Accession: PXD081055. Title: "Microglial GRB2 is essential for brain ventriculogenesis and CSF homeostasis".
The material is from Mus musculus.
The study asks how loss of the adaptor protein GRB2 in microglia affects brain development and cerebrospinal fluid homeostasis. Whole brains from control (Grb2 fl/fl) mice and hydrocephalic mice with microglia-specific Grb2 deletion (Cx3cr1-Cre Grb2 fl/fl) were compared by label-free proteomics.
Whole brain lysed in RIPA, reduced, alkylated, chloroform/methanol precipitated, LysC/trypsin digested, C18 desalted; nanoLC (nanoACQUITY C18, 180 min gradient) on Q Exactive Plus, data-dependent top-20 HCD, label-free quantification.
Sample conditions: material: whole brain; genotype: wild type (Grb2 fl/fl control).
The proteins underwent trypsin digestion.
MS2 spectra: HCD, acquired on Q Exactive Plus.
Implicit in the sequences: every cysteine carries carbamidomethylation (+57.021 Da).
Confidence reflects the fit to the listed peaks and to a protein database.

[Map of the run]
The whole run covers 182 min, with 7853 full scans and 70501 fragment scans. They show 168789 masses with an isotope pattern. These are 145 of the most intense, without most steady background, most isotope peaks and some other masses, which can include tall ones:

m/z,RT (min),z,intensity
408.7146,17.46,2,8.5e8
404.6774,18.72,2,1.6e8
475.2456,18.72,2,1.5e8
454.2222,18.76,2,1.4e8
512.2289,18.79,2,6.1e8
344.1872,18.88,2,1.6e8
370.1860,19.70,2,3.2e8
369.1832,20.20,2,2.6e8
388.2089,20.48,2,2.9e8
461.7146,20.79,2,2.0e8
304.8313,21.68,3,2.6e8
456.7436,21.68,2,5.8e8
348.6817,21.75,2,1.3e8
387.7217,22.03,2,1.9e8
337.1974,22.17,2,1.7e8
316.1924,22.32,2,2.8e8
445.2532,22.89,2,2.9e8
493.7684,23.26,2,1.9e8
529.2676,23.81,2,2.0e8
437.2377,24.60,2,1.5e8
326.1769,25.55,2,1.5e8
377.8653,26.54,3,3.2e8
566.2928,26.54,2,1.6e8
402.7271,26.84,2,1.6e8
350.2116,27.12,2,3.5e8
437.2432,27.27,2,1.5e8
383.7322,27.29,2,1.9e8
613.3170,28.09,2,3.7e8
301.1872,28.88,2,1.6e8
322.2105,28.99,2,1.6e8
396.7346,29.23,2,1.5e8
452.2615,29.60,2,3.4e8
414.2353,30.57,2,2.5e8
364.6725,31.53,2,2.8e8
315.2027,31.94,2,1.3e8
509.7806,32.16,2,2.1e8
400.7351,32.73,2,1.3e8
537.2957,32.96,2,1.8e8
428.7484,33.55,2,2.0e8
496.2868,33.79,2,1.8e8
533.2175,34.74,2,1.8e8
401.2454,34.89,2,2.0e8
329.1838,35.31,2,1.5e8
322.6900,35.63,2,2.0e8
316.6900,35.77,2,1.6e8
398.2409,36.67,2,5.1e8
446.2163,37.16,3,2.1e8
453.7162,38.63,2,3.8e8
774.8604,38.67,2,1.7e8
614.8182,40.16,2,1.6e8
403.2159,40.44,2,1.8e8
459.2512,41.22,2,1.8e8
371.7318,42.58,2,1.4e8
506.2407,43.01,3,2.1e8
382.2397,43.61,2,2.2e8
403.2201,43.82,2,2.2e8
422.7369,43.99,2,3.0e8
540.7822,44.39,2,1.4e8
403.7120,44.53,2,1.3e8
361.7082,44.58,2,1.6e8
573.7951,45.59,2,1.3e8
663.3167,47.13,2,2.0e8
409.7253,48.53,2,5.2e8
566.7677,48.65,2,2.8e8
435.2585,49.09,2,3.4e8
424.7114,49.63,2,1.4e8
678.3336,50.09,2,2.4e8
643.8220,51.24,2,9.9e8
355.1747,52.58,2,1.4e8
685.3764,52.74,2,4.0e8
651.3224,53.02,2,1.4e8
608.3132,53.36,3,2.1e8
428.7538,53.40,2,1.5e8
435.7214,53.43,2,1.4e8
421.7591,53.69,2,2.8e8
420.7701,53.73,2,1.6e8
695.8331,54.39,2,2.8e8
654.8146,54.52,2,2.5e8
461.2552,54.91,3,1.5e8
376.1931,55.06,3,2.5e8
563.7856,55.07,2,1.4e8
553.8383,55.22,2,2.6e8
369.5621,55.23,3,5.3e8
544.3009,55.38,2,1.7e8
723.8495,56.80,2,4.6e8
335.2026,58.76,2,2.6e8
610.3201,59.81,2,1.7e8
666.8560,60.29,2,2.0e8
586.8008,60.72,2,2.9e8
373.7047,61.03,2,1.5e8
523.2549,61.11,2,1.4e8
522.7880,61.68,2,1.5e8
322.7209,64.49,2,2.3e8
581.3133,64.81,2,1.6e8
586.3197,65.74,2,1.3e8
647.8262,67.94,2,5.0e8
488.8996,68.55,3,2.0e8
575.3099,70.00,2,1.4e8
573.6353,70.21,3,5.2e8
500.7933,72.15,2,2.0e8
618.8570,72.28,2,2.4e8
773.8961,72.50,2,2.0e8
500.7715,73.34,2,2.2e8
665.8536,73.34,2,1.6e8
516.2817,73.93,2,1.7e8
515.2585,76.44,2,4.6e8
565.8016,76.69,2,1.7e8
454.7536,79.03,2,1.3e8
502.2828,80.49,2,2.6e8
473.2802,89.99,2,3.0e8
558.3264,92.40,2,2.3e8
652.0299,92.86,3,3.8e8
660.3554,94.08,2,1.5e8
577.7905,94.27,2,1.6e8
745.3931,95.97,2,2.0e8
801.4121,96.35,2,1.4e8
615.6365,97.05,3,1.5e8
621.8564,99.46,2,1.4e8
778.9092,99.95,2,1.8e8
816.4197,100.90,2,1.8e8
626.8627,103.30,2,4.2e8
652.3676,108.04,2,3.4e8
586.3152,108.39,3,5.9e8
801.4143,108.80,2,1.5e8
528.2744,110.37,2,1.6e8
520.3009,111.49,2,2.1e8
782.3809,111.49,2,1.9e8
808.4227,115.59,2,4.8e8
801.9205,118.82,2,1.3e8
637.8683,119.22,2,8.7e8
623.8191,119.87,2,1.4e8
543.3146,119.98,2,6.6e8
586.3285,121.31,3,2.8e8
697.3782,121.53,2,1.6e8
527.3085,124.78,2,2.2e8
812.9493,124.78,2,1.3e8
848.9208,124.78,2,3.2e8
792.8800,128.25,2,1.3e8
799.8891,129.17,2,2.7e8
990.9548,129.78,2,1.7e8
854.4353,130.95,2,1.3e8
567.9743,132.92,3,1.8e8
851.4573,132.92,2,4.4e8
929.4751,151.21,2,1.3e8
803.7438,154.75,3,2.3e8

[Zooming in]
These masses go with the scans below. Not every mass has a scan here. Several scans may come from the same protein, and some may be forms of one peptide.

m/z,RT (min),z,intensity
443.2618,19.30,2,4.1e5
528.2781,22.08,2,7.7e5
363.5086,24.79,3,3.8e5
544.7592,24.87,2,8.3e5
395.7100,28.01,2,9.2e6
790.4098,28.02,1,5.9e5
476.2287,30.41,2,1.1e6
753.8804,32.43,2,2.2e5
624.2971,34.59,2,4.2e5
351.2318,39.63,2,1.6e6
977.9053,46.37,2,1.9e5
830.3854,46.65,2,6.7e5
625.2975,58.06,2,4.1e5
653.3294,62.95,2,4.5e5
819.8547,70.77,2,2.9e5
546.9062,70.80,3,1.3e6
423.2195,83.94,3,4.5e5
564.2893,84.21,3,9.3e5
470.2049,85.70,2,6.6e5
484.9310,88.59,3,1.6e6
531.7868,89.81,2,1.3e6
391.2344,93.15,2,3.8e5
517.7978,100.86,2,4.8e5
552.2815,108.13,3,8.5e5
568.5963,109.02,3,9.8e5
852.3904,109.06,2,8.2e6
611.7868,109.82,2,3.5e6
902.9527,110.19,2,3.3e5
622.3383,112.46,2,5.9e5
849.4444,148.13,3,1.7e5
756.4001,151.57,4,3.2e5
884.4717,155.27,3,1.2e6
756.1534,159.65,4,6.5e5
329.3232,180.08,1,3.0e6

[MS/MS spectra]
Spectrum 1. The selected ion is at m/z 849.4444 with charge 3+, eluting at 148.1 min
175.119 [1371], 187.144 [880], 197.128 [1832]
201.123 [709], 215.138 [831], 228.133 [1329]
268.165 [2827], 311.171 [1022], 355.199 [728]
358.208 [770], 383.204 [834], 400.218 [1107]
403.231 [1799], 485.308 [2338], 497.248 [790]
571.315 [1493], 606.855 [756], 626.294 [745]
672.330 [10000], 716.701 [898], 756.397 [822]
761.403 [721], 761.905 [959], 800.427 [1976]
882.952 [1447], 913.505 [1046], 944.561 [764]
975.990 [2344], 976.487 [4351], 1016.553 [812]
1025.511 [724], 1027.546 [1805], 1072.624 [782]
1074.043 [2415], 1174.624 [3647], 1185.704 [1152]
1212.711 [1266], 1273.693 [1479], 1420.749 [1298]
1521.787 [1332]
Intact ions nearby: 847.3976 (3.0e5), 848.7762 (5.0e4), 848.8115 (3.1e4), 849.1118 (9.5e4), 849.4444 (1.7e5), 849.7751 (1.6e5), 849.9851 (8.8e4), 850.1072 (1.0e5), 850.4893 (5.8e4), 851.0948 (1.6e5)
Identified fragments:
y1 +R 175.12
y3 +VE 403.23
y6 +PGD 672.33
y7 +K 800.43
y8 +L 913.51
y9 +N 1027.55
y10 +F 1174.62
y11 +V 1273.69
y12 +F 1420.75
y13 +T 1521.79
y13^2 761.40
y15^2 +NE 882.95
y16^2 +W 975.99
y18^2 +PV 1074.04
b4 400.22
b9 1025.51
b3-18 268.17
internal TL-28 187.14
internal PV 197.13
internal TL 215.14
internal LN 228.13
internal NPV 311.17
internal NPVW 497.25
internal PVWNE 626.29
y13^2+i 761.91
y16^2+i 976.49
Peptide matches:
#1 ATLNPVWNETFVFNLKPGDVER 90%

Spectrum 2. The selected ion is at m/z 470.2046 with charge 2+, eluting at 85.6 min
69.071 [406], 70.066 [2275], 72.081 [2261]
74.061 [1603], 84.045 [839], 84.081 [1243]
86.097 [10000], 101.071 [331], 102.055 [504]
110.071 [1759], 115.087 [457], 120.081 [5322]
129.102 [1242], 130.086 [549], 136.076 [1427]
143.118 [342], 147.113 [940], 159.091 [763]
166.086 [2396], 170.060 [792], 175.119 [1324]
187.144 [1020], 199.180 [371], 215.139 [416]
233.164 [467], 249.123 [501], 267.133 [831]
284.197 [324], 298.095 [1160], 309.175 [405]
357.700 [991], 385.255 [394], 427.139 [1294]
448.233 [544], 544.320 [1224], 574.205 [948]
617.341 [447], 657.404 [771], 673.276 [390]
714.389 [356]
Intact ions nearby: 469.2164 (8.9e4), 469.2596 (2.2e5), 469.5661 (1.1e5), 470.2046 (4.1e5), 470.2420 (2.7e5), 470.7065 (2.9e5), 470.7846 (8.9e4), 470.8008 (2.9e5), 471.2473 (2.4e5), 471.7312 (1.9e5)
Identified fragments:
y1 +F 166.09
y2 +T 267.13
b2 +CH 298.10
b3 +E 427.14
b4 +F 574.21
b5 +V 673.28
y2-18 249.12
immonium V 72.08
immonium T 74.06
immonium E-18 84.05
immonium E 102.06
immonium H 110.07
immonium F 120.08
Peptide matches:
#1 CHEFVTF 95%

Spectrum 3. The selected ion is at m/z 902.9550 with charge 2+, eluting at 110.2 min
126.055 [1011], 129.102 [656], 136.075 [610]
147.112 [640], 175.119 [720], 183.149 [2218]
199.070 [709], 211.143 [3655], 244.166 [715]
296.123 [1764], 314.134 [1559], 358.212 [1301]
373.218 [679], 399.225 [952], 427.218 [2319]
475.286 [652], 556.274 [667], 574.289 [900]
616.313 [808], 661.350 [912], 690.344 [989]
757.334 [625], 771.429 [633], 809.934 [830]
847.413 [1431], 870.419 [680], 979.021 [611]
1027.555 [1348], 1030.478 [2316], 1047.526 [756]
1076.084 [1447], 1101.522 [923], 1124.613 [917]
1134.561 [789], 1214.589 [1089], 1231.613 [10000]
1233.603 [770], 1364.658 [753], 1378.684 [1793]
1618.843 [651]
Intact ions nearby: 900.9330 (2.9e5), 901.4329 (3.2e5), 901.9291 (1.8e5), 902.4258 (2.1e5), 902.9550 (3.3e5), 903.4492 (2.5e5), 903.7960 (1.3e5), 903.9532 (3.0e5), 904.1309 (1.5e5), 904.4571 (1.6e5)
Identified fragments:
y1 +K 147.11
y4 +IQS 475.29
y6 +GE 661.35
y8 +GE 847.41
y10 +SL 1047.53
y11 +S 1134.56
y12 +P 1231.61
y12^2 616.31
y13 +F 1378.68
b3 +DTP 314.13
b4 +L 427.22
b5 +F 574.29
y1-18 129.10
y12-17 1214.59
b2-18 199.07
b3-18 296.12
b5-18 556.27
a4 399.23
internal PL-28 183.15
internal PL 211.14
internal PLF 358.21
Peptide matches:
#1 DTPLFPSSLGEGEIQSK 99%

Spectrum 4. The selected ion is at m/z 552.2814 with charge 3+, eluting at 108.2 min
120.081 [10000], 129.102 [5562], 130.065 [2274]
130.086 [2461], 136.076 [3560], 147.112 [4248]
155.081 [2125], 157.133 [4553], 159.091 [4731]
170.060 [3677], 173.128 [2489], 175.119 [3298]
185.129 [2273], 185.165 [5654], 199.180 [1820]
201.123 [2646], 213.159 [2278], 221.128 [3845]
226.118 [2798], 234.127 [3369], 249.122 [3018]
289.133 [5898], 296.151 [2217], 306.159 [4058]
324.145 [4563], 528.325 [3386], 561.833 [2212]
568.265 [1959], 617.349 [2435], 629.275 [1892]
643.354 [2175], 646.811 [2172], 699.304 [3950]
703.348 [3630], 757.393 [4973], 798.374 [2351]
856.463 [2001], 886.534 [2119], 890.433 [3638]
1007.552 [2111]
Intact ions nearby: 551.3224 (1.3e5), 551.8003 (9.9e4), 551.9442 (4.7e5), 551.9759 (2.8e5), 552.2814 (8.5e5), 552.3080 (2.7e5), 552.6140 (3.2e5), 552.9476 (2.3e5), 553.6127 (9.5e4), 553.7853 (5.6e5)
Identified fragments:
y1 +K 147.11
y5 528.33
y6 +D 643.35
y7 +N 757.39
y8 +V 856.46
b2 +HW 324.15
b4 +PF 568.27
b5 +M 699.30
b6 +V 798.37
y1-18 129.10
y1-17 130.09
a2 296.15
immonium F 120.08
immonium W 159.09
Peptide matches:
#1 HWPFMVVNDAGRPK isolated at M+1 90%

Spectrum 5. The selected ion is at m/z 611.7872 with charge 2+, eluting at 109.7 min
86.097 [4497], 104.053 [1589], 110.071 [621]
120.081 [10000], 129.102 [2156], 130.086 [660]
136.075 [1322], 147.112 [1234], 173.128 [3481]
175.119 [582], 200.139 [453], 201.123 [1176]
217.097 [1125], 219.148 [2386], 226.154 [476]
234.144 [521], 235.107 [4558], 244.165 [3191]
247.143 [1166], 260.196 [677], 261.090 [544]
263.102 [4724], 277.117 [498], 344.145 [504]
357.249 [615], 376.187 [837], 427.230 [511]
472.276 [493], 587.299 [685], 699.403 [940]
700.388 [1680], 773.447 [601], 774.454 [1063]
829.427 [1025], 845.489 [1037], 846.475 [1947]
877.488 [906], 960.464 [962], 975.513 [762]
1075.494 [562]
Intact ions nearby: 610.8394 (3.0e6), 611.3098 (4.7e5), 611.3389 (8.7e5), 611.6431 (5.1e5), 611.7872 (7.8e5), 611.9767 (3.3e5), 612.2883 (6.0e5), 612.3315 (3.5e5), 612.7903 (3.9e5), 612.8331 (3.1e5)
Identified fragments:
y1 +K 147.11
y2 +P 244.17
y3 +L 357.25
y4 +D 472.28
y5 +D 587.30
y6 +L 700.39
y7 +E 829.43
y8 +M 960.46
y9 +D 1075.49
b2 +FD 263.10
y1-18 129.10
y1-17 130.09
y2-18 226.15
a2 235.11
internal ME 261.09
internal LDD 344.15
immonium L/I 86.10
immonium M 104.05
immonium F 120.08
Peptide matches:
#1 FDMELDDLPK 99%

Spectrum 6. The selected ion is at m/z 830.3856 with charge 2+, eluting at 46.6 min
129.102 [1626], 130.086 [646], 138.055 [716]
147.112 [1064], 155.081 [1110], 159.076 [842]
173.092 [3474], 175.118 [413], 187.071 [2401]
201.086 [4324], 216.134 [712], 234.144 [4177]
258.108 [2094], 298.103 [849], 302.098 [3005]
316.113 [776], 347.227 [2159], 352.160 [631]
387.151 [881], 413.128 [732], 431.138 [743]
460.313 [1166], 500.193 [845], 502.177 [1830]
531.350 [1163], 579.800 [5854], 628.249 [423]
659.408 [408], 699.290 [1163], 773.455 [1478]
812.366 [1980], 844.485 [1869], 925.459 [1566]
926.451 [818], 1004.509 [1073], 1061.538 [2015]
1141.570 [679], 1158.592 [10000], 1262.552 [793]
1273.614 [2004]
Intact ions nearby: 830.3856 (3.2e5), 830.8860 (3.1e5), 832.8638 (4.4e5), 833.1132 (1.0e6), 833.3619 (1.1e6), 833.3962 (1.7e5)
Identified fragments:
y1 +K 147.11
y2 +S 234.14
y3 +I 347.23
y4 +L 460.31
y5 +A 531.35
y6 +Q 659.41
y7 +N 773.46
y8 +A 844.49
y9 +C 1004.51
y10 +G 1061.54
y11 +P 1158.59
y11^2 579.80
y12 +D 1273.61
b2 +AE 201.09
b3 +G 258.11
b4 +E 387.15
b5 +D 502.18
y1-18 129.10
y1-17 130.09
y2-18 216.13
y11-17 1141.57
a2 173.09
internal PG 155.08
internal EG-28 159.08
internal EG 187.07
internal EGE-18 298.10
internal GED 302.10
internal EGE 316.11
internal EGED 431.14
internal PGCAN 500.19
internal PGCANQ 628.25
Peptide matches:
#1 AEGEDPGCANQALISK 99%

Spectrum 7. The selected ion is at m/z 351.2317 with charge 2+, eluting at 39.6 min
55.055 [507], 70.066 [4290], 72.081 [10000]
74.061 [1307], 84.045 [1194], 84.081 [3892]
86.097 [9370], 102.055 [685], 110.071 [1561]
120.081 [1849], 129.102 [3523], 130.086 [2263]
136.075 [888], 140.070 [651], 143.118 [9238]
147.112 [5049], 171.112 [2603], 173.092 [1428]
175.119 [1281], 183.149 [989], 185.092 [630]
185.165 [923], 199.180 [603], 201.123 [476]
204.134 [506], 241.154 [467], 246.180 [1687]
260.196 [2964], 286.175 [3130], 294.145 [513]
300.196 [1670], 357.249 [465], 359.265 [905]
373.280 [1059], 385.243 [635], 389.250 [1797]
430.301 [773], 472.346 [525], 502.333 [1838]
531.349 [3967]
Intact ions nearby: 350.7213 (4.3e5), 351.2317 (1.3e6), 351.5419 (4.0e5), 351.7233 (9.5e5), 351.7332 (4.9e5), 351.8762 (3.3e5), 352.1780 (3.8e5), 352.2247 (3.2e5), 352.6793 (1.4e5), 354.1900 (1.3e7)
Identified fragments:
y1 +K 147.11
y2 +V 246.18
y3 +L 359.27
y4 +A 430.30
y5 +T 531.35
b2 +AV 171.11
y1-18 129.10
y1-17 130.09
a2 143.12
internal TA 173.09
internal VT 201.12
internal TAL 286.18
internal VTAL 385.24
immonium V 72.08
immonium T 74.06
immonium K-17 84.08
immonium L/I 86.10
Peptide matches:
#1 AVTALVK 99%

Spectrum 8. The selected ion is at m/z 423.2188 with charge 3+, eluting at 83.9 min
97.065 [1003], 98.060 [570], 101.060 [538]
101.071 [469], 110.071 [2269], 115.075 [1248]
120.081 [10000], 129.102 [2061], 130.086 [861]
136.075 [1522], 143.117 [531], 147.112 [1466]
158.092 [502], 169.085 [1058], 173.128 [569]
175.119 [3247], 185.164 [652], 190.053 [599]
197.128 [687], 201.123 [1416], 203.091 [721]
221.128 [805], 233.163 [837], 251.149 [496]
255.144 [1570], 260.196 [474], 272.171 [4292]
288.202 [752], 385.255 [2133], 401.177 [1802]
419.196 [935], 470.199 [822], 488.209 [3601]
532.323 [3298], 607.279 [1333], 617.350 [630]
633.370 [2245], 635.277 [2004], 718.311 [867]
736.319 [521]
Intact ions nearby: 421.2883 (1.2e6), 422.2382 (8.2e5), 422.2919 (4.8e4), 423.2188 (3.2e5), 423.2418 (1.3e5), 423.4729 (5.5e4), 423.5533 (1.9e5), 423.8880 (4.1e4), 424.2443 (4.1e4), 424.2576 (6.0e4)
Identified fragments:
y1 +R 175.12
y2 +P 272.17
y3 +I 385.26
y4 +F 532.32
y5 +T 633.37
b3 +RED 401.18
b4 +S 488.21
b5 +F 635.28
b6 +T 736.32
y1-17 158.09
y2-17 255.14
b4-18 470.20
b6-18 718.31
a5 607.28
immonium F 120.08
Peptide matches:
#1 REDSFTFIPR 99%

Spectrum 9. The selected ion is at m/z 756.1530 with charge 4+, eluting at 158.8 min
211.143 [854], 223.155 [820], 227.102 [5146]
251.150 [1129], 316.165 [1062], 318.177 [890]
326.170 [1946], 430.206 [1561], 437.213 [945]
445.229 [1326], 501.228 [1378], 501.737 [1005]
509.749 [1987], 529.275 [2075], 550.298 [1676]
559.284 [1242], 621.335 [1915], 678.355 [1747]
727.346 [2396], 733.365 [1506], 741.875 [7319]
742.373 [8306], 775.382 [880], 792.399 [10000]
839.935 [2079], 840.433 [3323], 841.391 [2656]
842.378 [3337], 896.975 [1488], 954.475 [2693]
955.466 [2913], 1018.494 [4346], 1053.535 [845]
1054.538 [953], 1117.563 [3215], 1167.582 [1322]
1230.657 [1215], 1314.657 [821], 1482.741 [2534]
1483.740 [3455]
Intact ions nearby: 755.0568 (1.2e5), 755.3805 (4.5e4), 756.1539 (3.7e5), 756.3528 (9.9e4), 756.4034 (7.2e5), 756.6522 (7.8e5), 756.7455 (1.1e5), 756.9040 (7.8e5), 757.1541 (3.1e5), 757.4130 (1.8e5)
Identified fragments:
y3 +GNK 318.18
y8 727.35
y9 +N 841.39
y10 +I 954.48
y11 +V 1053.54
y12 +N 1167.58
y13 +F 1314.66
y15 +PA 1482.74
y15^2 741.88
y17^2 +PV 839.94
b2 +HI 251.15
b4 +AD 437.21
b5 +L 550.30
b6 +A 621.34
b7 +G 678.36
b8 +N 792.40
b9^2 +P 445.23
b10 +E 1018.49
b10^2 509.75
b11 +V 1117.56
b11^2 559.28
b12 +I 1230.66
y15-17^2 733.37
a2 223.16
internal LP 211.14
internal PE 227.10
internal PAF 316.17
internal PEV 326.17
internal PAFN 430.21
internal PAFNV 529.28
y15^2+i 742.37
y17^2+i 840.43
y11+i 1054.54
y15+i 1483.74
Peptide matches:
#1 HIADLAGNPEVILPVPAFNVINGGSHAGNK 99%

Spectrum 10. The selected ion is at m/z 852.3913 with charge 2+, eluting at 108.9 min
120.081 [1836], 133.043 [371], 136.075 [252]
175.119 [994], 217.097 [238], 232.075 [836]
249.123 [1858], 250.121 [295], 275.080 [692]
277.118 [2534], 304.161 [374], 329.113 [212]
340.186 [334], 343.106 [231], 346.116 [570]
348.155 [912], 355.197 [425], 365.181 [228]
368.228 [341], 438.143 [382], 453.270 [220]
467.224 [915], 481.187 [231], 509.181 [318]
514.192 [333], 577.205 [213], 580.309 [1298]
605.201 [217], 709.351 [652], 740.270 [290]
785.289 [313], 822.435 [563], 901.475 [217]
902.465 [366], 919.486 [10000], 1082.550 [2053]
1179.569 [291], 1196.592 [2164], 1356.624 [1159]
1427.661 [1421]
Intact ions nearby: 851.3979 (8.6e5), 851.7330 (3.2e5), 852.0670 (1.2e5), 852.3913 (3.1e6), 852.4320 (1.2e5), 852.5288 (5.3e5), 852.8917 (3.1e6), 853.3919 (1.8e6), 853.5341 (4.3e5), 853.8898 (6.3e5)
Identified fragments:
y1 +R 175.12
y2 +E 304.16
y3 +Y 467.22
y4 +L 580.31
y5 +E 709.35
y6 +L 822.44
y7 +P 919.49
y8 +Y 1082.55
y9 +N 1196.59
y10 +C 1356.62
y11 +A 1427.66
b2 +FE 277.12
b3 +A 348.16
b6 +CNY 785.29
y7-18 901.48
y7-17 902.47
y9-17 1179.57
b5-17 605.20
a2 249.12
internal AC 232.08
internal CN 275.08
internal PLE 340.19
internal ACN 346.12
internal CNY 438.14
internal PLEL 453.27
internal ACNY 509.18
immonium F 120.08
immonium C(cam) 133.04
immonium Y 136.08
Peptide matches:
#1 FEACNYPLELYER 99%

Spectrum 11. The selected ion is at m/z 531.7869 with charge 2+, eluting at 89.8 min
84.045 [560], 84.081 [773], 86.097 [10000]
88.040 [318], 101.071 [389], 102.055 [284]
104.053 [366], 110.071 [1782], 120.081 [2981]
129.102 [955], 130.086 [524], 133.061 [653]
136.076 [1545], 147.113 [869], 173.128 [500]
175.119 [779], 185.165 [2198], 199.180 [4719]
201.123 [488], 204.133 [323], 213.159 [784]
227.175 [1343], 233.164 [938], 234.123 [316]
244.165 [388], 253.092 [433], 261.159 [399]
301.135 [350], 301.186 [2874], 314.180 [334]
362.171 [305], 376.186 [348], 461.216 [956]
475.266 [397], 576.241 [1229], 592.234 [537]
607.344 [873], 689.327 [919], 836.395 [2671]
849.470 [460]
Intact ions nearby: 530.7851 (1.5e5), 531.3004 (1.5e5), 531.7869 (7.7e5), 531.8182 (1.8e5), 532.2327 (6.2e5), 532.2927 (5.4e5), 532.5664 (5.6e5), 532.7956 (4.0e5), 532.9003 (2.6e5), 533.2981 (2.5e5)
Identified fragments:
y1 +K 147.11
y2 +G 204.13
y3 +P 301.19
y4 +C 461.22
y5 +D 576.24
y6 +I 689.33
y7 +F 836.40
b2 +LI 227.18
y1-18 129.10
y1-17 130.09
a2 199.18
internal IF-28 233.16
internal IF 261.16
internal FID 376.19
immonium K-17 84.08
immonium L/I 86.10
immonium D 88.04
immonium F 120.08
Peptide matches:
#1 LIFIDCPGK 99%

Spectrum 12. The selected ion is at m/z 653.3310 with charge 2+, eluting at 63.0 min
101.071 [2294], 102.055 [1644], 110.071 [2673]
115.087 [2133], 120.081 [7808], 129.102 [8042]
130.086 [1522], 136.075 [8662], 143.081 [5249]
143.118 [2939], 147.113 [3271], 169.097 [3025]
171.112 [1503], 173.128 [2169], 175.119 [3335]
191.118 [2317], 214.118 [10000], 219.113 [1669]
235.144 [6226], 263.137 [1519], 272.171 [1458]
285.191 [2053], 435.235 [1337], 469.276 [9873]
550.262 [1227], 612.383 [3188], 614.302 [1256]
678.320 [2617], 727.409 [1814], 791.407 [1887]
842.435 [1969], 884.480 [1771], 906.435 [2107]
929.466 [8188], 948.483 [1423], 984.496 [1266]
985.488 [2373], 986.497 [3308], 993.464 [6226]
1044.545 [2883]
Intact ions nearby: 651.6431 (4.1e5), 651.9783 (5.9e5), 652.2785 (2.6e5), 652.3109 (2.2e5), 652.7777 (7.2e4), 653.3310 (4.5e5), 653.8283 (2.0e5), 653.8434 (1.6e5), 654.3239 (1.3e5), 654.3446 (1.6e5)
Identified fragments:
y1 +R 175.12
y3 +LM(+15.99) 435.24
y4 +D 550.26
y5 +Q 678.32
y6 +I 791.41
y7 +D 906.44
y8 +S 993.46
b2 +AA 143.08
b3 +A 214.12
b10 984.50
y6-64 727.41
y7-64 842.44
y8-64 929.47
a2 115.09
immonium Q 101.07
Peptide matches:
#1 AAAVSDIQDLM(+15.99)R 90%

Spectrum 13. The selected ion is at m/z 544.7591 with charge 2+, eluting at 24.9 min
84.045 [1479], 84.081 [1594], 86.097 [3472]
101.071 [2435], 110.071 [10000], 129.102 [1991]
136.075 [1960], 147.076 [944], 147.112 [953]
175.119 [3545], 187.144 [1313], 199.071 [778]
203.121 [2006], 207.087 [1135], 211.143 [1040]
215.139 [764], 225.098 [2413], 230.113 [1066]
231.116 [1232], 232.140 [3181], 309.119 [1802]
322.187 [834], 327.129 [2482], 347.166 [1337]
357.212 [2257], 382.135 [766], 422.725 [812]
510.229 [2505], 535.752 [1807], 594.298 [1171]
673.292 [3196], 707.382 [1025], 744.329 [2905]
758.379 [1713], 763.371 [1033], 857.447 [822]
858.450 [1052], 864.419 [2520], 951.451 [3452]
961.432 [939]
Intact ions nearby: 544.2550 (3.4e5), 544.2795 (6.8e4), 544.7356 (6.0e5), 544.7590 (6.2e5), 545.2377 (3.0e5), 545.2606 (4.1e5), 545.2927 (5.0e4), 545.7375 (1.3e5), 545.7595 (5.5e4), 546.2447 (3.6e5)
Identified fragments:
y1 +R 175.12
y6 763.37
y7 +T 864.42
y8 +S 951.45
b2 +HS 225.10
b2-18 207.09
prec-18^2 535.75
immonium Q-17 84.05
immonium Q 101.07
immonium H 110.07
Peptide matches:
#1 HSTFQTPDR 99%

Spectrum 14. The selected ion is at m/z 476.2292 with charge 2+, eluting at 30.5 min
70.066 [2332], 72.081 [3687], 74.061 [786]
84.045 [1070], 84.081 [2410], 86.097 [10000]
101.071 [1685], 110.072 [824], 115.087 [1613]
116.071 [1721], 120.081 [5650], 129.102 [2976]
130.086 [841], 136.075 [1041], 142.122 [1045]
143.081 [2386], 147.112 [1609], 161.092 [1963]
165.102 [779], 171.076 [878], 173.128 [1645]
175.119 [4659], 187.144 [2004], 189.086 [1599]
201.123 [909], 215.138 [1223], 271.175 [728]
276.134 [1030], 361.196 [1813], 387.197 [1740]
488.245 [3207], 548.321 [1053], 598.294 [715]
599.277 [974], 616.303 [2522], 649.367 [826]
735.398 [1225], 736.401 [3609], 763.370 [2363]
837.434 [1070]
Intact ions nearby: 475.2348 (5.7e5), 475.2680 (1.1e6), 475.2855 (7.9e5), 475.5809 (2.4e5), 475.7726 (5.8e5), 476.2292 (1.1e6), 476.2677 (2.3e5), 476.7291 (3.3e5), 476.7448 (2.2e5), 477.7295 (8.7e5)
Identified fragments:
y1 +R 175.12
y3 +PD 387.20
y4 +T 488.25
y5 +Q 616.30
y6 +F 763.37
b2 +ST 189.09
y5-18 598.29
y5-17 599.28
b2-18 171.08
a2 161.09
immonium P 70.07
immonium T 74.06
immonium Q-17 84.05
immonium Q 101.07
immonium F 120.08
Peptide matches:
#1 STFQTPDR 99%

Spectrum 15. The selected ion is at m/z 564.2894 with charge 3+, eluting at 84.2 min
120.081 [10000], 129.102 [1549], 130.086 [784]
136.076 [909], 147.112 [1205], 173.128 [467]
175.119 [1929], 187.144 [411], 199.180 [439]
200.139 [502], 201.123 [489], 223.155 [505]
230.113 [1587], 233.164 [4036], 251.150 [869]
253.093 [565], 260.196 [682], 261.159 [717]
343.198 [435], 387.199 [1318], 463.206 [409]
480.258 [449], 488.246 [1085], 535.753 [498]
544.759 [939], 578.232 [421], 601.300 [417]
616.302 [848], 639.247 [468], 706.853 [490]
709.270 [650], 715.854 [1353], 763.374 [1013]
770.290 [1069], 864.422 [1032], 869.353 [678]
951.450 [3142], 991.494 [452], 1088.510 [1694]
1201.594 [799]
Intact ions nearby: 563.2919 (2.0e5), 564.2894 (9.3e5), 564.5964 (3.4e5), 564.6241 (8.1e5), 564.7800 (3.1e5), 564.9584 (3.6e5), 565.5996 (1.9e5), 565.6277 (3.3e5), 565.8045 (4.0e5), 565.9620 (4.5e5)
Compared with scan 13, this peptide measures about 602.34 Da heavier. Recurring here: that scan's y1, y6, y7 and y8.
Identified fragments:
y1 +R 175.12
y3 +PD 387.20
y4 +T 488.25
y5 +Q 616.30
y6 +F 763.37
y7 +T 864.42
y8 +S 951.45
y9 +H 1088.51
y9^2 544.76
y10 +L 1201.59
y10^2 601.30
y12^2 +TQ 715.85
b2 +FL 261.16
y9-18^2 535.75
y12-18^2 706.85
a2 233.16
internal LH-28 223.16
internal TQ 230.11
internal LH 251.15
internal LTQ 343.20
internal TQLH 480.26
immonium F 120.08
Peptide matches:
#1 FLTQLHSTFQTPDR 99%

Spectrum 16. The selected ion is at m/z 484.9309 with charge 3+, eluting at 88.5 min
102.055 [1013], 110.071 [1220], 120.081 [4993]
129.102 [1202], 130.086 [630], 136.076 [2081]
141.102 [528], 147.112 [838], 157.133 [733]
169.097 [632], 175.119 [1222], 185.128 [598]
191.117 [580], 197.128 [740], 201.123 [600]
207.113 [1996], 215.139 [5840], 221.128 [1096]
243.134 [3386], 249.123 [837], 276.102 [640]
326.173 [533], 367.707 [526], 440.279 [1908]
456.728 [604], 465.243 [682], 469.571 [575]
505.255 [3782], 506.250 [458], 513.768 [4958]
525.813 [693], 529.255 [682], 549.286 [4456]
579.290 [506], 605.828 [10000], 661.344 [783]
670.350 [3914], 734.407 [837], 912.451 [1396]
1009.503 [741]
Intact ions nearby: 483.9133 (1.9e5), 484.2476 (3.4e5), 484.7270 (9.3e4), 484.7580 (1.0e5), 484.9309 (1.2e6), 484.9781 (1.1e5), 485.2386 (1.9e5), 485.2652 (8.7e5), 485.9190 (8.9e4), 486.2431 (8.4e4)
Identified fragments:
y2 +PC 276.10
y4 +PR 529.26
y7^2 +PFR 465.24
y8^2 +P 513.77
y9^2 +A 549.29
y10^2 +I 605.83
y11^2 +E 670.35
b2 +LE 243.13
y7-17 912.45
y7-17^2 456.73
y8-17 1009.50
y8-17^2 505.26
y11-18^2 661.34
a2 215.14
internal AP-28 141.10
internal IA-28 157.13
internal AP 169.10
internal IA 185.13
immonium E 102.06
immonium F 120.08
Peptide matches:
#1 LEIAPPFRPRPC 99%

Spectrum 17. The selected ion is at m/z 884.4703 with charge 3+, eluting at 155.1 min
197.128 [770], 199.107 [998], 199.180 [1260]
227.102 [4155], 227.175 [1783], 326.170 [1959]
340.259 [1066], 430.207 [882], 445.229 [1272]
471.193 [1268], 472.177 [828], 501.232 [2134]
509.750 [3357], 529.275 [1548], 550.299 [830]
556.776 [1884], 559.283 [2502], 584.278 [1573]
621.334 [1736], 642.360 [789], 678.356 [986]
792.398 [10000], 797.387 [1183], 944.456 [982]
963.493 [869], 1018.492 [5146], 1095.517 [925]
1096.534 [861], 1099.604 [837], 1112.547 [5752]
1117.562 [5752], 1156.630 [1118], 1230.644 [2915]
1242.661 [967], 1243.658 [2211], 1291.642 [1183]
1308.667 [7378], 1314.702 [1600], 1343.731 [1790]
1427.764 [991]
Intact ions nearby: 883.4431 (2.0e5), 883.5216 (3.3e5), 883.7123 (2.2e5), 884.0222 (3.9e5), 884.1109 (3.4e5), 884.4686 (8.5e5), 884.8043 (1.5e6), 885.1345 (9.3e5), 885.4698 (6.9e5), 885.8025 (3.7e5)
Relative to scan 9, the neutral mass is about 370.19 Da lighter. Shared peaks include scan 9's b7, b8, b9^2, b10, b10^2, b11, b11^2 and b12. Moved by the same mass: scan 9's y9 to 471.19 (y5 here), y10 to 584.28 (y6 here), y12 to 797.39 (y8 here), y13 to 944.46 (y9 here), y15 to 1112.55 (y11 here).
Identified fragments:
y5 471.19
y6 +I 584.28
y8 +NV 797.39
y9 +F 944.46
y11 +PA 1112.55
y11^2 556.78
y13 +PV 1308.67
b5 550.30
b6 +A 621.33
b7 +G 678.36
b8 +N 792.40
b9^2 +P 445.23
b10 +E 1018.49
b10^2 509.75
b11 +V 1117.56
b11^2 559.28
b12 +I 1230.64
b13 +L 1343.73
y11-17 1095.52
y13-17 1291.64
b10-17^2 501.23
internal PV 197.13
internal PE-28 199.11
internal IL-28 199.18
internal PE 227.10
internal IL 227.18
internal PEV 326.17
internal PAFN 430.21
internal PAFNV 529.28
internal PAFNVI 642.36
Peptide matches:
#1 HIADLAGNPEVILPVPAFNVINGGSH 99%

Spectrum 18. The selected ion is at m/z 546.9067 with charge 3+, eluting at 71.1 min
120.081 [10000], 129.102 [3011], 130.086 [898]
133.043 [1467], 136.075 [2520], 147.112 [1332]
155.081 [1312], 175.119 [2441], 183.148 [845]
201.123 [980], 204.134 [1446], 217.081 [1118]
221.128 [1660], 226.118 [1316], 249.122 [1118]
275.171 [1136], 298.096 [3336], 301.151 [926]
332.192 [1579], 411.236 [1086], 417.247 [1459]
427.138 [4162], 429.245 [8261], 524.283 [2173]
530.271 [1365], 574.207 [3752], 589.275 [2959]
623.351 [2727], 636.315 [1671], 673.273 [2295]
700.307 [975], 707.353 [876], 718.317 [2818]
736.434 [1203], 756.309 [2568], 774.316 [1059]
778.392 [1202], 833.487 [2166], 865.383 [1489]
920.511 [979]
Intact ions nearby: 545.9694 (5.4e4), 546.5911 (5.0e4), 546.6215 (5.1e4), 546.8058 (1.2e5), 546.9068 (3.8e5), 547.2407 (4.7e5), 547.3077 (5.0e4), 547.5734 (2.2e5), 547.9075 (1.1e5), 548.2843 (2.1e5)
Relative to scan 2, this peptide measures about 699.30 Da heavier. Recurring here: that scan's b2, b3, b4 and b5. Shifted by that mass: scan 2's y1 to 865.38 (y8 here).
Identified fragments:
y1 +K 147.11
y2 +G 204.13
y3 +A 275.17
y4 +G 332.19
y5 +P 429.25
y6 +C 589.28
y7 +E 718.32
y8 +F 865.38
b2 +CH 298.10
b3 +E 427.14
b4 +F 574.21
b5 +V 673.27
b6 +T 774.32
y1-18 129.10
y1-17 130.09
y7-18 700.31
b6-18 756.31
a1 133.04
internal PG 155.08
internal VT 201.12
internal TF-28 221.13
internal PGA 226.12
internal TF 249.12
immonium F 120.08
Peptide matches:
#1 CHEFVTFECPGAGK 99%

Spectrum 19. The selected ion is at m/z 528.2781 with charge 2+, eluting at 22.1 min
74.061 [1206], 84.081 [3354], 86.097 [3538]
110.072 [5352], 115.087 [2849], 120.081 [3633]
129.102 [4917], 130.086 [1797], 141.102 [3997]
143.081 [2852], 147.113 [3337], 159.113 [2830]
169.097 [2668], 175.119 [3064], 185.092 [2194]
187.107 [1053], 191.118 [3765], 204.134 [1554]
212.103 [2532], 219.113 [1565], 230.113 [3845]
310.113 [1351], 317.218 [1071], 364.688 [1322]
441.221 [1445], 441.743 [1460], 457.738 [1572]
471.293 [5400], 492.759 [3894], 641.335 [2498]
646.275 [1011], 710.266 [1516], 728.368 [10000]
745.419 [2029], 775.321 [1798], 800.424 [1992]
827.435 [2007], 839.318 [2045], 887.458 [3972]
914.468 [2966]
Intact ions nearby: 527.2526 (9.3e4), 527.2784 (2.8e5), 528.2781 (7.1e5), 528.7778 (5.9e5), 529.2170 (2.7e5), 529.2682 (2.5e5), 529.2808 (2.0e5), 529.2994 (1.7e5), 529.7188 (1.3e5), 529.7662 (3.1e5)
Identified fragments:
y1 +K 147.11
y2 +G 204.13
y3 +L 317.22
y5 +PG 471.29
y9 800.42
y10 +S 887.46
y11^2 +P 492.76
b2 +AP 169.10
y1-18 129.10
y1-17 130.09
y2-17 187.11
a2 141.10
immonium K-17 84.08
immonium L/I 86.10
Peptide matches:
#1 APSGSGQPGLGK 99%

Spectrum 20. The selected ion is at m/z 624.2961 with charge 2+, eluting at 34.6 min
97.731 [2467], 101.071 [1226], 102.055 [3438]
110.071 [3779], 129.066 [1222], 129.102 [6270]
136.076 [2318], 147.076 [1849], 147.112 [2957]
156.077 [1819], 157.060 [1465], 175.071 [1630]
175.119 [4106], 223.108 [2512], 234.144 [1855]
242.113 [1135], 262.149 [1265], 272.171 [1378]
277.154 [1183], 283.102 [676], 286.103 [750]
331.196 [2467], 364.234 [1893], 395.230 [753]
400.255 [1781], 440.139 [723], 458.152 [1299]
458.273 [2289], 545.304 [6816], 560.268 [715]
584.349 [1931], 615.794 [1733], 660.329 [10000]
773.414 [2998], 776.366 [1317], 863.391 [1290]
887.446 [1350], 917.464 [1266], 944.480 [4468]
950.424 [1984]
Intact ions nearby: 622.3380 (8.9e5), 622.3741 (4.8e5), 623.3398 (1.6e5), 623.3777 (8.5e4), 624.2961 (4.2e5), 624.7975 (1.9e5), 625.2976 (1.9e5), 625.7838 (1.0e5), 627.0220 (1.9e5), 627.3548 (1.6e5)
Identified fragments:
y1 +R 175.12
y2 +S 262.15
y4 +PV 458.27
y5 +S 545.30
y6 +D 660.33
y7 +I 773.41
y9 +GN 944.48
b2 +SS 175.07
b2-18 157.06
b3-18 286.10
b5-17 458.15
a2 147.08
immonium E 102.06
Peptide matches:
#1 SSEGNIDSPVSR 99%

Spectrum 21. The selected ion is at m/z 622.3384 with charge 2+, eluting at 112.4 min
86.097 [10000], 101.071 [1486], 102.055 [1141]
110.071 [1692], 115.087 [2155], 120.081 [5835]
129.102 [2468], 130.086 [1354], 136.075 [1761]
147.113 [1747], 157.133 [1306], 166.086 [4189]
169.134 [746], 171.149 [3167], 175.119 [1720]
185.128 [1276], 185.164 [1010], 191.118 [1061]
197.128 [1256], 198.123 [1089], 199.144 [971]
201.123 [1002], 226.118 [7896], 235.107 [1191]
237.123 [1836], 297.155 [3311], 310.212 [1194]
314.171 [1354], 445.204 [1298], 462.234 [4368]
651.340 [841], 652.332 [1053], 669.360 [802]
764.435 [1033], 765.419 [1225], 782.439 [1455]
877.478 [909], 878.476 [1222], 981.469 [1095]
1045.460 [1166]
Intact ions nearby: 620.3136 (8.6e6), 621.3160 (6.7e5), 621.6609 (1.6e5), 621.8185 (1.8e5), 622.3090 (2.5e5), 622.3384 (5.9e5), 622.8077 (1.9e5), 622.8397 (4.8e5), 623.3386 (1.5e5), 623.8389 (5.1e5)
Identified fragments:
y1 +F 166.09
y2 +A 237.12
y4 +PQ 462.23
b2 +LA 185.13
b7 669.36
b8 +L 782.44
y4-17 445.20
b7-18 651.34
b7-17 652.33
b8-18 764.44
b8-17 765.42
a2 157.13
internal PV-28 169.13
internal PV 197.13
internal PQ-28 198.12
internal PQ 226.12
internal PQA 297.16
internal PVL 310.21
immonium L/I 86.10
immonium Q 101.07
immonium F 120.08
Peptide matches:
#1 LASNSPVLPQAF 90%

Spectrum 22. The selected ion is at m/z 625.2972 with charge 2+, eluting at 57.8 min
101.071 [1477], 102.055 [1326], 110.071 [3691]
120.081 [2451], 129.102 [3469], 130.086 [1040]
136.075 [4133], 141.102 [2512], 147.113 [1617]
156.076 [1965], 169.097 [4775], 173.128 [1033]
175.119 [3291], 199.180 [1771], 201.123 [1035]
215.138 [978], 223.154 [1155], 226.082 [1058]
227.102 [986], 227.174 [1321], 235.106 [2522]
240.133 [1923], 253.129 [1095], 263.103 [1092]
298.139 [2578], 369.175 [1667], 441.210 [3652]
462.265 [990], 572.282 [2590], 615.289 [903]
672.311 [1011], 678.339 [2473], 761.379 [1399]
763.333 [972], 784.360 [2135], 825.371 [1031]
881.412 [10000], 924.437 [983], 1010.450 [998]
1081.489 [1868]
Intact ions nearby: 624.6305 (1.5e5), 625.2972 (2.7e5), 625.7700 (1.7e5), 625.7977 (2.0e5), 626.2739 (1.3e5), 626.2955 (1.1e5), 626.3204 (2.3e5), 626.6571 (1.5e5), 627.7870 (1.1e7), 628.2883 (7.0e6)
Identified fragments:
y1 +R 175.12
y4 +YSF 572.28
y6 +PD 784.36
y7 +P 881.41
y7^2 441.21
y8 +E 1010.45
y9 +A 1081.49
b2 +AP 169.10
b3 +A 240.13
b4 +E 369.18
a2 141.10
internal EP 227.10
internal SF 235.11
internal PAE 298.14
immonium E 102.06
immonium F 120.08
immonium Y 136.08
Peptide matches:
#1 APAEPPDYSFR 99%

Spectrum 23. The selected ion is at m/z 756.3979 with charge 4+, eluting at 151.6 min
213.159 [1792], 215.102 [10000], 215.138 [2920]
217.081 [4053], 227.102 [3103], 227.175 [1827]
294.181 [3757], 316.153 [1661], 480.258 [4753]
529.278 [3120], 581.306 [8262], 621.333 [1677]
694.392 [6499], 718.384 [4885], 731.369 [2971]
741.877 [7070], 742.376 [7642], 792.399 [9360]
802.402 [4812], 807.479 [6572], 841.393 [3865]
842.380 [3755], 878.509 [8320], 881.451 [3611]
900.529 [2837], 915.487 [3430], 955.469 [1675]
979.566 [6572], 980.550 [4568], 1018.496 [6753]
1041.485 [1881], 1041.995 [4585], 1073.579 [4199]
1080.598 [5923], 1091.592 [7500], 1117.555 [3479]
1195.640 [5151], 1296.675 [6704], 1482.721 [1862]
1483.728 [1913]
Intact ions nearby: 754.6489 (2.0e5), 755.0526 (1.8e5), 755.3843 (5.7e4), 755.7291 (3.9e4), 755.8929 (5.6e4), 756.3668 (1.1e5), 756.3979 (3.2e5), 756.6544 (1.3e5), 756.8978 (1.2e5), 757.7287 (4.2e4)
Identified fragments:
y9 842.38
y10 +I 955.47
y15 1483.73
y15^2 742.38
b6 621.33
b8 +GN 792.40
b10 +PE 1018.50
b11 +V 1117.56
Peptide matches:
#1 HIADLAGNPEVILPVPAFNVIN(+0.98)GGSHAGNK 45%
#2 HIADLAGNPEVILPVPAFNVINGGSHAGN(+0.98)K 10%

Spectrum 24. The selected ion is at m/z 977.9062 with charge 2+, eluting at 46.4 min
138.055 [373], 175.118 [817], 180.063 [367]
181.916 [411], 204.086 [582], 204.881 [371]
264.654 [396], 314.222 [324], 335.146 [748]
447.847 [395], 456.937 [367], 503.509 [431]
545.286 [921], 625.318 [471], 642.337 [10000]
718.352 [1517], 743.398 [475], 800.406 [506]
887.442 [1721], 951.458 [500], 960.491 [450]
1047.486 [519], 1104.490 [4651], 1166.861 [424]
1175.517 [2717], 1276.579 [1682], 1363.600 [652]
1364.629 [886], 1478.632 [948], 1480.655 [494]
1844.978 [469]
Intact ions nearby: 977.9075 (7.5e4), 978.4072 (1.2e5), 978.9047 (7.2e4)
Identified fragments:
y1 +R 175.12
y2 +C 335.15
y4 +PI 545.29
y5 +P 642.34
y6 +T 743.40
y7 +G 800.41
y8 +S 887.44
y9 +C 1047.49
y10 +G 1104.49
y11 +A 1175.52
y12 +T 1276.58
y13 +S 1363.60
y14 +D 1478.63
y5-17 625.32
Peptide matches:
#1 GNSSMDSTAGCSGTPPICR 99%

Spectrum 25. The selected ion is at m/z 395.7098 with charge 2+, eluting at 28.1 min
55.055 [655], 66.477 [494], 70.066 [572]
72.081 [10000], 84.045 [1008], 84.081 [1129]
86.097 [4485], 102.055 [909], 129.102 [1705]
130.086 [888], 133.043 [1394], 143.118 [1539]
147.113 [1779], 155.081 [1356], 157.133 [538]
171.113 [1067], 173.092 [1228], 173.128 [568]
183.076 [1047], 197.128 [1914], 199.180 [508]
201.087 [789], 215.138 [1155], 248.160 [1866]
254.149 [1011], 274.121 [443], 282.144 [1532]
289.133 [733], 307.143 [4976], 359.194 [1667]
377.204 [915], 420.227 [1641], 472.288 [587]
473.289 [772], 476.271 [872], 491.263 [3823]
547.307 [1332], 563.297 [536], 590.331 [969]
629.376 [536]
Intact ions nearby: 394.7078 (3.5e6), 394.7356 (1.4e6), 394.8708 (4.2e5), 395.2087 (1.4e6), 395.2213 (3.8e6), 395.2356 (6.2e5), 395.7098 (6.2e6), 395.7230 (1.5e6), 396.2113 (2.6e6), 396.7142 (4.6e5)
Identified fragments:
y1 +K 147.11
y2 +C 307.14
y3 +I 420.23
y4 +A 491.26
y5 +V 590.33
b2 +EA 201.09
y1-18 129.10
y1-17 130.09
y2-18 289.13
b2-18 183.08
b3-18 282.14
a1 102.06
a2 173.09
internal AV-28 143.12
internal AV 171.11
internal IC 274.12
immonium V 72.08
immonium E-18 84.05
immonium K-17 84.08
immonium L/I 86.10
immonium C(cam) 133.04
Peptide matches:
#1 EAVAICK 99%

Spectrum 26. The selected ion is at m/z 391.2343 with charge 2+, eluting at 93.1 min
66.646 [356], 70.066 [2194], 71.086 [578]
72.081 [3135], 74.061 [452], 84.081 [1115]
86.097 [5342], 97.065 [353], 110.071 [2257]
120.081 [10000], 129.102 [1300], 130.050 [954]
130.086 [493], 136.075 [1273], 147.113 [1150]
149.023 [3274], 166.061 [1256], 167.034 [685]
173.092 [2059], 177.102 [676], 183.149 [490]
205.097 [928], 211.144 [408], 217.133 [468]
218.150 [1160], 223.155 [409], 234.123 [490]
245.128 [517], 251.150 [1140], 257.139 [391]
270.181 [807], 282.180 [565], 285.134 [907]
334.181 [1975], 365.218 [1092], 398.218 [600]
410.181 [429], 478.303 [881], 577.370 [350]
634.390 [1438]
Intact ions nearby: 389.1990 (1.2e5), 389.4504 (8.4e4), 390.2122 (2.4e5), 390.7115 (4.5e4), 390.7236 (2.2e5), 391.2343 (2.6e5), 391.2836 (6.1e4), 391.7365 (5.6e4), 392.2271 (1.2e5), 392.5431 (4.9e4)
Identified fragments:
y1 +K 147.11
y2 +A 218.15
y3 +F 365.22
y4 +L 478.30
y5 +V 577.37
y6 +G 634.39
b2 +FG 205.10
y1-18 129.10
y1-17 130.09
a2 177.10
internal GVL 270.18
immonium V 72.08
immonium K-17 84.08
immonium L/I 86.10
immonium F 120.08
Peptide matches:
#1 FGVLFAK 99%

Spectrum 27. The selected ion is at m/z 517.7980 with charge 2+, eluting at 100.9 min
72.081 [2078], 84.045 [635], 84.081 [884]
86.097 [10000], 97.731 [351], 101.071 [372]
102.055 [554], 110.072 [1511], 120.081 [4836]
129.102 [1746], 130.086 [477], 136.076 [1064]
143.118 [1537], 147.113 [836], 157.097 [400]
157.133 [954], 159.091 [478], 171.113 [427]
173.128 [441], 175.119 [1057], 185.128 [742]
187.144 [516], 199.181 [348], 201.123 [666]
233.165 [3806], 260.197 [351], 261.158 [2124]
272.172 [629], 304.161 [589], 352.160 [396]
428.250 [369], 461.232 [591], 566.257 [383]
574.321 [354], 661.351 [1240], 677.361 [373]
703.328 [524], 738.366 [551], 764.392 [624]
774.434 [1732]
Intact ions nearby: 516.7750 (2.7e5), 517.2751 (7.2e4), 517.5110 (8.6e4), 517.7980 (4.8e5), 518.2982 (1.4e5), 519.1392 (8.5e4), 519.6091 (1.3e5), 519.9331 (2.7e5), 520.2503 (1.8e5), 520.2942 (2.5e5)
Identified fragments:
y1 +K 147.11
y4 +AEN 461.23
y5 +L 574.32
y6 +S 661.35
b2 +FL 261.16
b7 774.43
y1-18 129.10
y1-17 130.09
a2 233.17
internal LA-28 157.13
internal LS-28 173.13
internal LA 185.13
internal LS 201.12
immonium E-18 84.05
immonium K-17 84.08
immonium L/I 86.10
immonium E 102.06
immonium F 120.08
Peptide matches:
#1 FLLSLAENK 99%

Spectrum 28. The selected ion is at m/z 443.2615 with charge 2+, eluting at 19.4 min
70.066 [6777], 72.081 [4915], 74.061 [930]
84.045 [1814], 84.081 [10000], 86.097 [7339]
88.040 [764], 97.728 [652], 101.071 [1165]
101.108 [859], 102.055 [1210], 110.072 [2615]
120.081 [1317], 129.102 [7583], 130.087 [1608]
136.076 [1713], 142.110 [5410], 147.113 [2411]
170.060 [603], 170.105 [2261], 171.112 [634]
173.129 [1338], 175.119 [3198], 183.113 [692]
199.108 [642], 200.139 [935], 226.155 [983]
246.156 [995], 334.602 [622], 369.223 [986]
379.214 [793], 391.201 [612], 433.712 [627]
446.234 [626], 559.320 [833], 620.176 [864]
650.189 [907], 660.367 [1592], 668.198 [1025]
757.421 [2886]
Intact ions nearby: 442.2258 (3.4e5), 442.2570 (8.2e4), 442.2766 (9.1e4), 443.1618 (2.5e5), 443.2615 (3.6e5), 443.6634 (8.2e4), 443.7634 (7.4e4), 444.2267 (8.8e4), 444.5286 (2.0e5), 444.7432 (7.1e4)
Identified fragments:
y1 +R 175.12
y2 +A 246.16
y4 +AE 446.23
y5 +I 559.32
y6 +T 660.37
y7 +P 757.42
y7^2 379.21
b2 +KP 226.16
a1 101.11
immonium P 70.07
immonium T 74.06
immonium E-18 84.05
immonium K-17 84.08
immonium L/I 86.10
immonium E 102.06
Peptide matches:
#1 KPTIAEAR 99%

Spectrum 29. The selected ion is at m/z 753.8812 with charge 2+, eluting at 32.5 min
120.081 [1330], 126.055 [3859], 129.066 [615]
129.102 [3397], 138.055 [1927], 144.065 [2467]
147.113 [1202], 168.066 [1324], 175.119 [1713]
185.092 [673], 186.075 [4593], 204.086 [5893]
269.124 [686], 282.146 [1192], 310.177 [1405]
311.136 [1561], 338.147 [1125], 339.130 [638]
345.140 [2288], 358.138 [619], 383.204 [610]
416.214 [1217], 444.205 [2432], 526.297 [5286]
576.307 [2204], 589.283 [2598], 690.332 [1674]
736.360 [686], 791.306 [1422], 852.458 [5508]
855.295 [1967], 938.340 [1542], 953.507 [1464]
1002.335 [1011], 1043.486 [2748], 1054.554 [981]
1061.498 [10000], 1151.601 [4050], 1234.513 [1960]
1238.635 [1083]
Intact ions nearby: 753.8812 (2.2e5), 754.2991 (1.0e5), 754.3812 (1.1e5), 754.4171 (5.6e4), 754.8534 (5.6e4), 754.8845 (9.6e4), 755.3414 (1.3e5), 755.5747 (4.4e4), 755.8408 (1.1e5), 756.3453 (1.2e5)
Identified fragments:
y1 +K 147.11
y5 526.30
y8 +PQT 852.46
y9 +T 953.51
y10 +T 1054.55
y11 +P 1151.60
y11^2 576.31
y12 +S 1238.64
b3 +NGP 269.12
y1-18 129.10
b4-18 338.15
b4-17 339.13
b11-17 1061.50
internal PSP 282.15
Peptide matches:
#1 NGPSPTTPQTPGPQK 99%

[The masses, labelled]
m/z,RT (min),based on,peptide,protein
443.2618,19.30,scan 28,KPTIAEAR,Cep170b
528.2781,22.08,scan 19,APSGSGQPGLGK,Cep170b
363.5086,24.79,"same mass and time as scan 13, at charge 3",HSTFQTPDR,Prkcg
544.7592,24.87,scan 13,HSTFQTPDR,Prkcg
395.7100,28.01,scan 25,EAVAICK,Prkcg (or a close relative)
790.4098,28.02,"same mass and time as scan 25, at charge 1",EAVAICK,Prkcg (or a close relative)
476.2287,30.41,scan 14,STFQTPDR,Prkcg
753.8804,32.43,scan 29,NGPSPTTPQTPGPQK,Cep170b
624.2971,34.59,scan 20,SSEGNIDSPVSR,Nf1
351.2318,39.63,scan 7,AVTALVK,Ipo9
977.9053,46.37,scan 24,GNSSMDSTAGCSGTPPICR,Nf1
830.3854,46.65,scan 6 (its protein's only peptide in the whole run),AEGEDPGCANQALISK,Arhgap23 (rests on one peptide)
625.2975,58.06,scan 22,APAEPPDYSFR,Cep170b
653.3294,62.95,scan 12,AAAVSDIQDLM(+15.99)R,Psmd9
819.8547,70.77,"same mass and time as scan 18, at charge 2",CHEFVTFECPGAGK,Prkcg
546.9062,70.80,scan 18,CHEFVTFECPGAGK,Prkcg
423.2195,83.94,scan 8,REDSFTFIPR,Gucy1a2
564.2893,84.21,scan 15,FLTQLHSTFQTPDR,Prkcg
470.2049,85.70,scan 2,CHEFVTF,Prkcg (or a close relative)
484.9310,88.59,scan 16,LEIAPPFRPRPC,Prkcg
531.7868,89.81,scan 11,LIFIDCPGK,Nf1
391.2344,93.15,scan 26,FGVLFAK,Garnl3
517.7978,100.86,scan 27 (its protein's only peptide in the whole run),FLLSLAENK,Cmip (rests on one peptide)
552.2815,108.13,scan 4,HWPFMVVNDAGRPK isolated at M+1,-
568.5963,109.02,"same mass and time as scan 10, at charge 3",FEACNYPLELYER,Prkcg
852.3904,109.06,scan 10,FEACNYPLELYER,Prkcg
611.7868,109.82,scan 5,FDMELDDLPK,Mapk1 (or a close relative)
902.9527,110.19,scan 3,DTPLFPSSLGEGEIQSK,Garnl3
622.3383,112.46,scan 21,LASNSPVLPQAF,Psmd9
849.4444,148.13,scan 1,ATLNPVWNETFVFNLKPGDVER,Prkcg
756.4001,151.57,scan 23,HIADLAGNPEVILPVPAFNVIN(+0.98)GGSHAGNK (only a guess),"Eno1, if the peptide is right"
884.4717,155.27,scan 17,HIADLAGNPEVILPVPAFNVINGGSH,Eno1
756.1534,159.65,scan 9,HIADLAGNPEVILPVPAFNVINGGSHAGNK,Eno1
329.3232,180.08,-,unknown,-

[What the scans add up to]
- Scans 1, 2, 10, 13, 14, 15, 16, 18 and 25: 9 peptides of Protein kinase C gamma type (Prkcg, P63318). These scans cover residues 77-90, 217-238, 302-314, 416-429, 581-587 and 625-636 of its 697 residues. 2 of the peptides could also come from a close relative.
- Scans 3 and 26: 2 peptides of GTPase-activating Rap/Ran-GAP domain-like protein 3 (Garnl3, Q3V0G7). These scans cover residues 228-234 and 856-872 of its 1038 residues.
- Scans 9 and 17: 2 peptides of Alpha-enolase (Eno1, P17182). These scans cover residues 133-162 of its 434 residues. Scan 23 may belong here too.
- Scans 11, 20 and 24: 3 peptides of Neurofibromin (Nf1, Q04690). These scans cover residues 665-683, 884-895 and 1708-1716 of its 2841 residues.
- Scans 12 and 21: 2 peptides of 26S proteasome non-ATPase regulatory subunit 9 (Psmd9, Q9CR00). These scans cover residues 17-28 and 124-135 of its 222 residues.
- Scans 19, 22, 28 and 29: 4 peptides of Centrosomal protein of 170 kDa protein B (Cep170b, Q80U49). These scans cover residues 210-220, 962-976, 1195-1202 and 1512-1523 of its 1574 residues.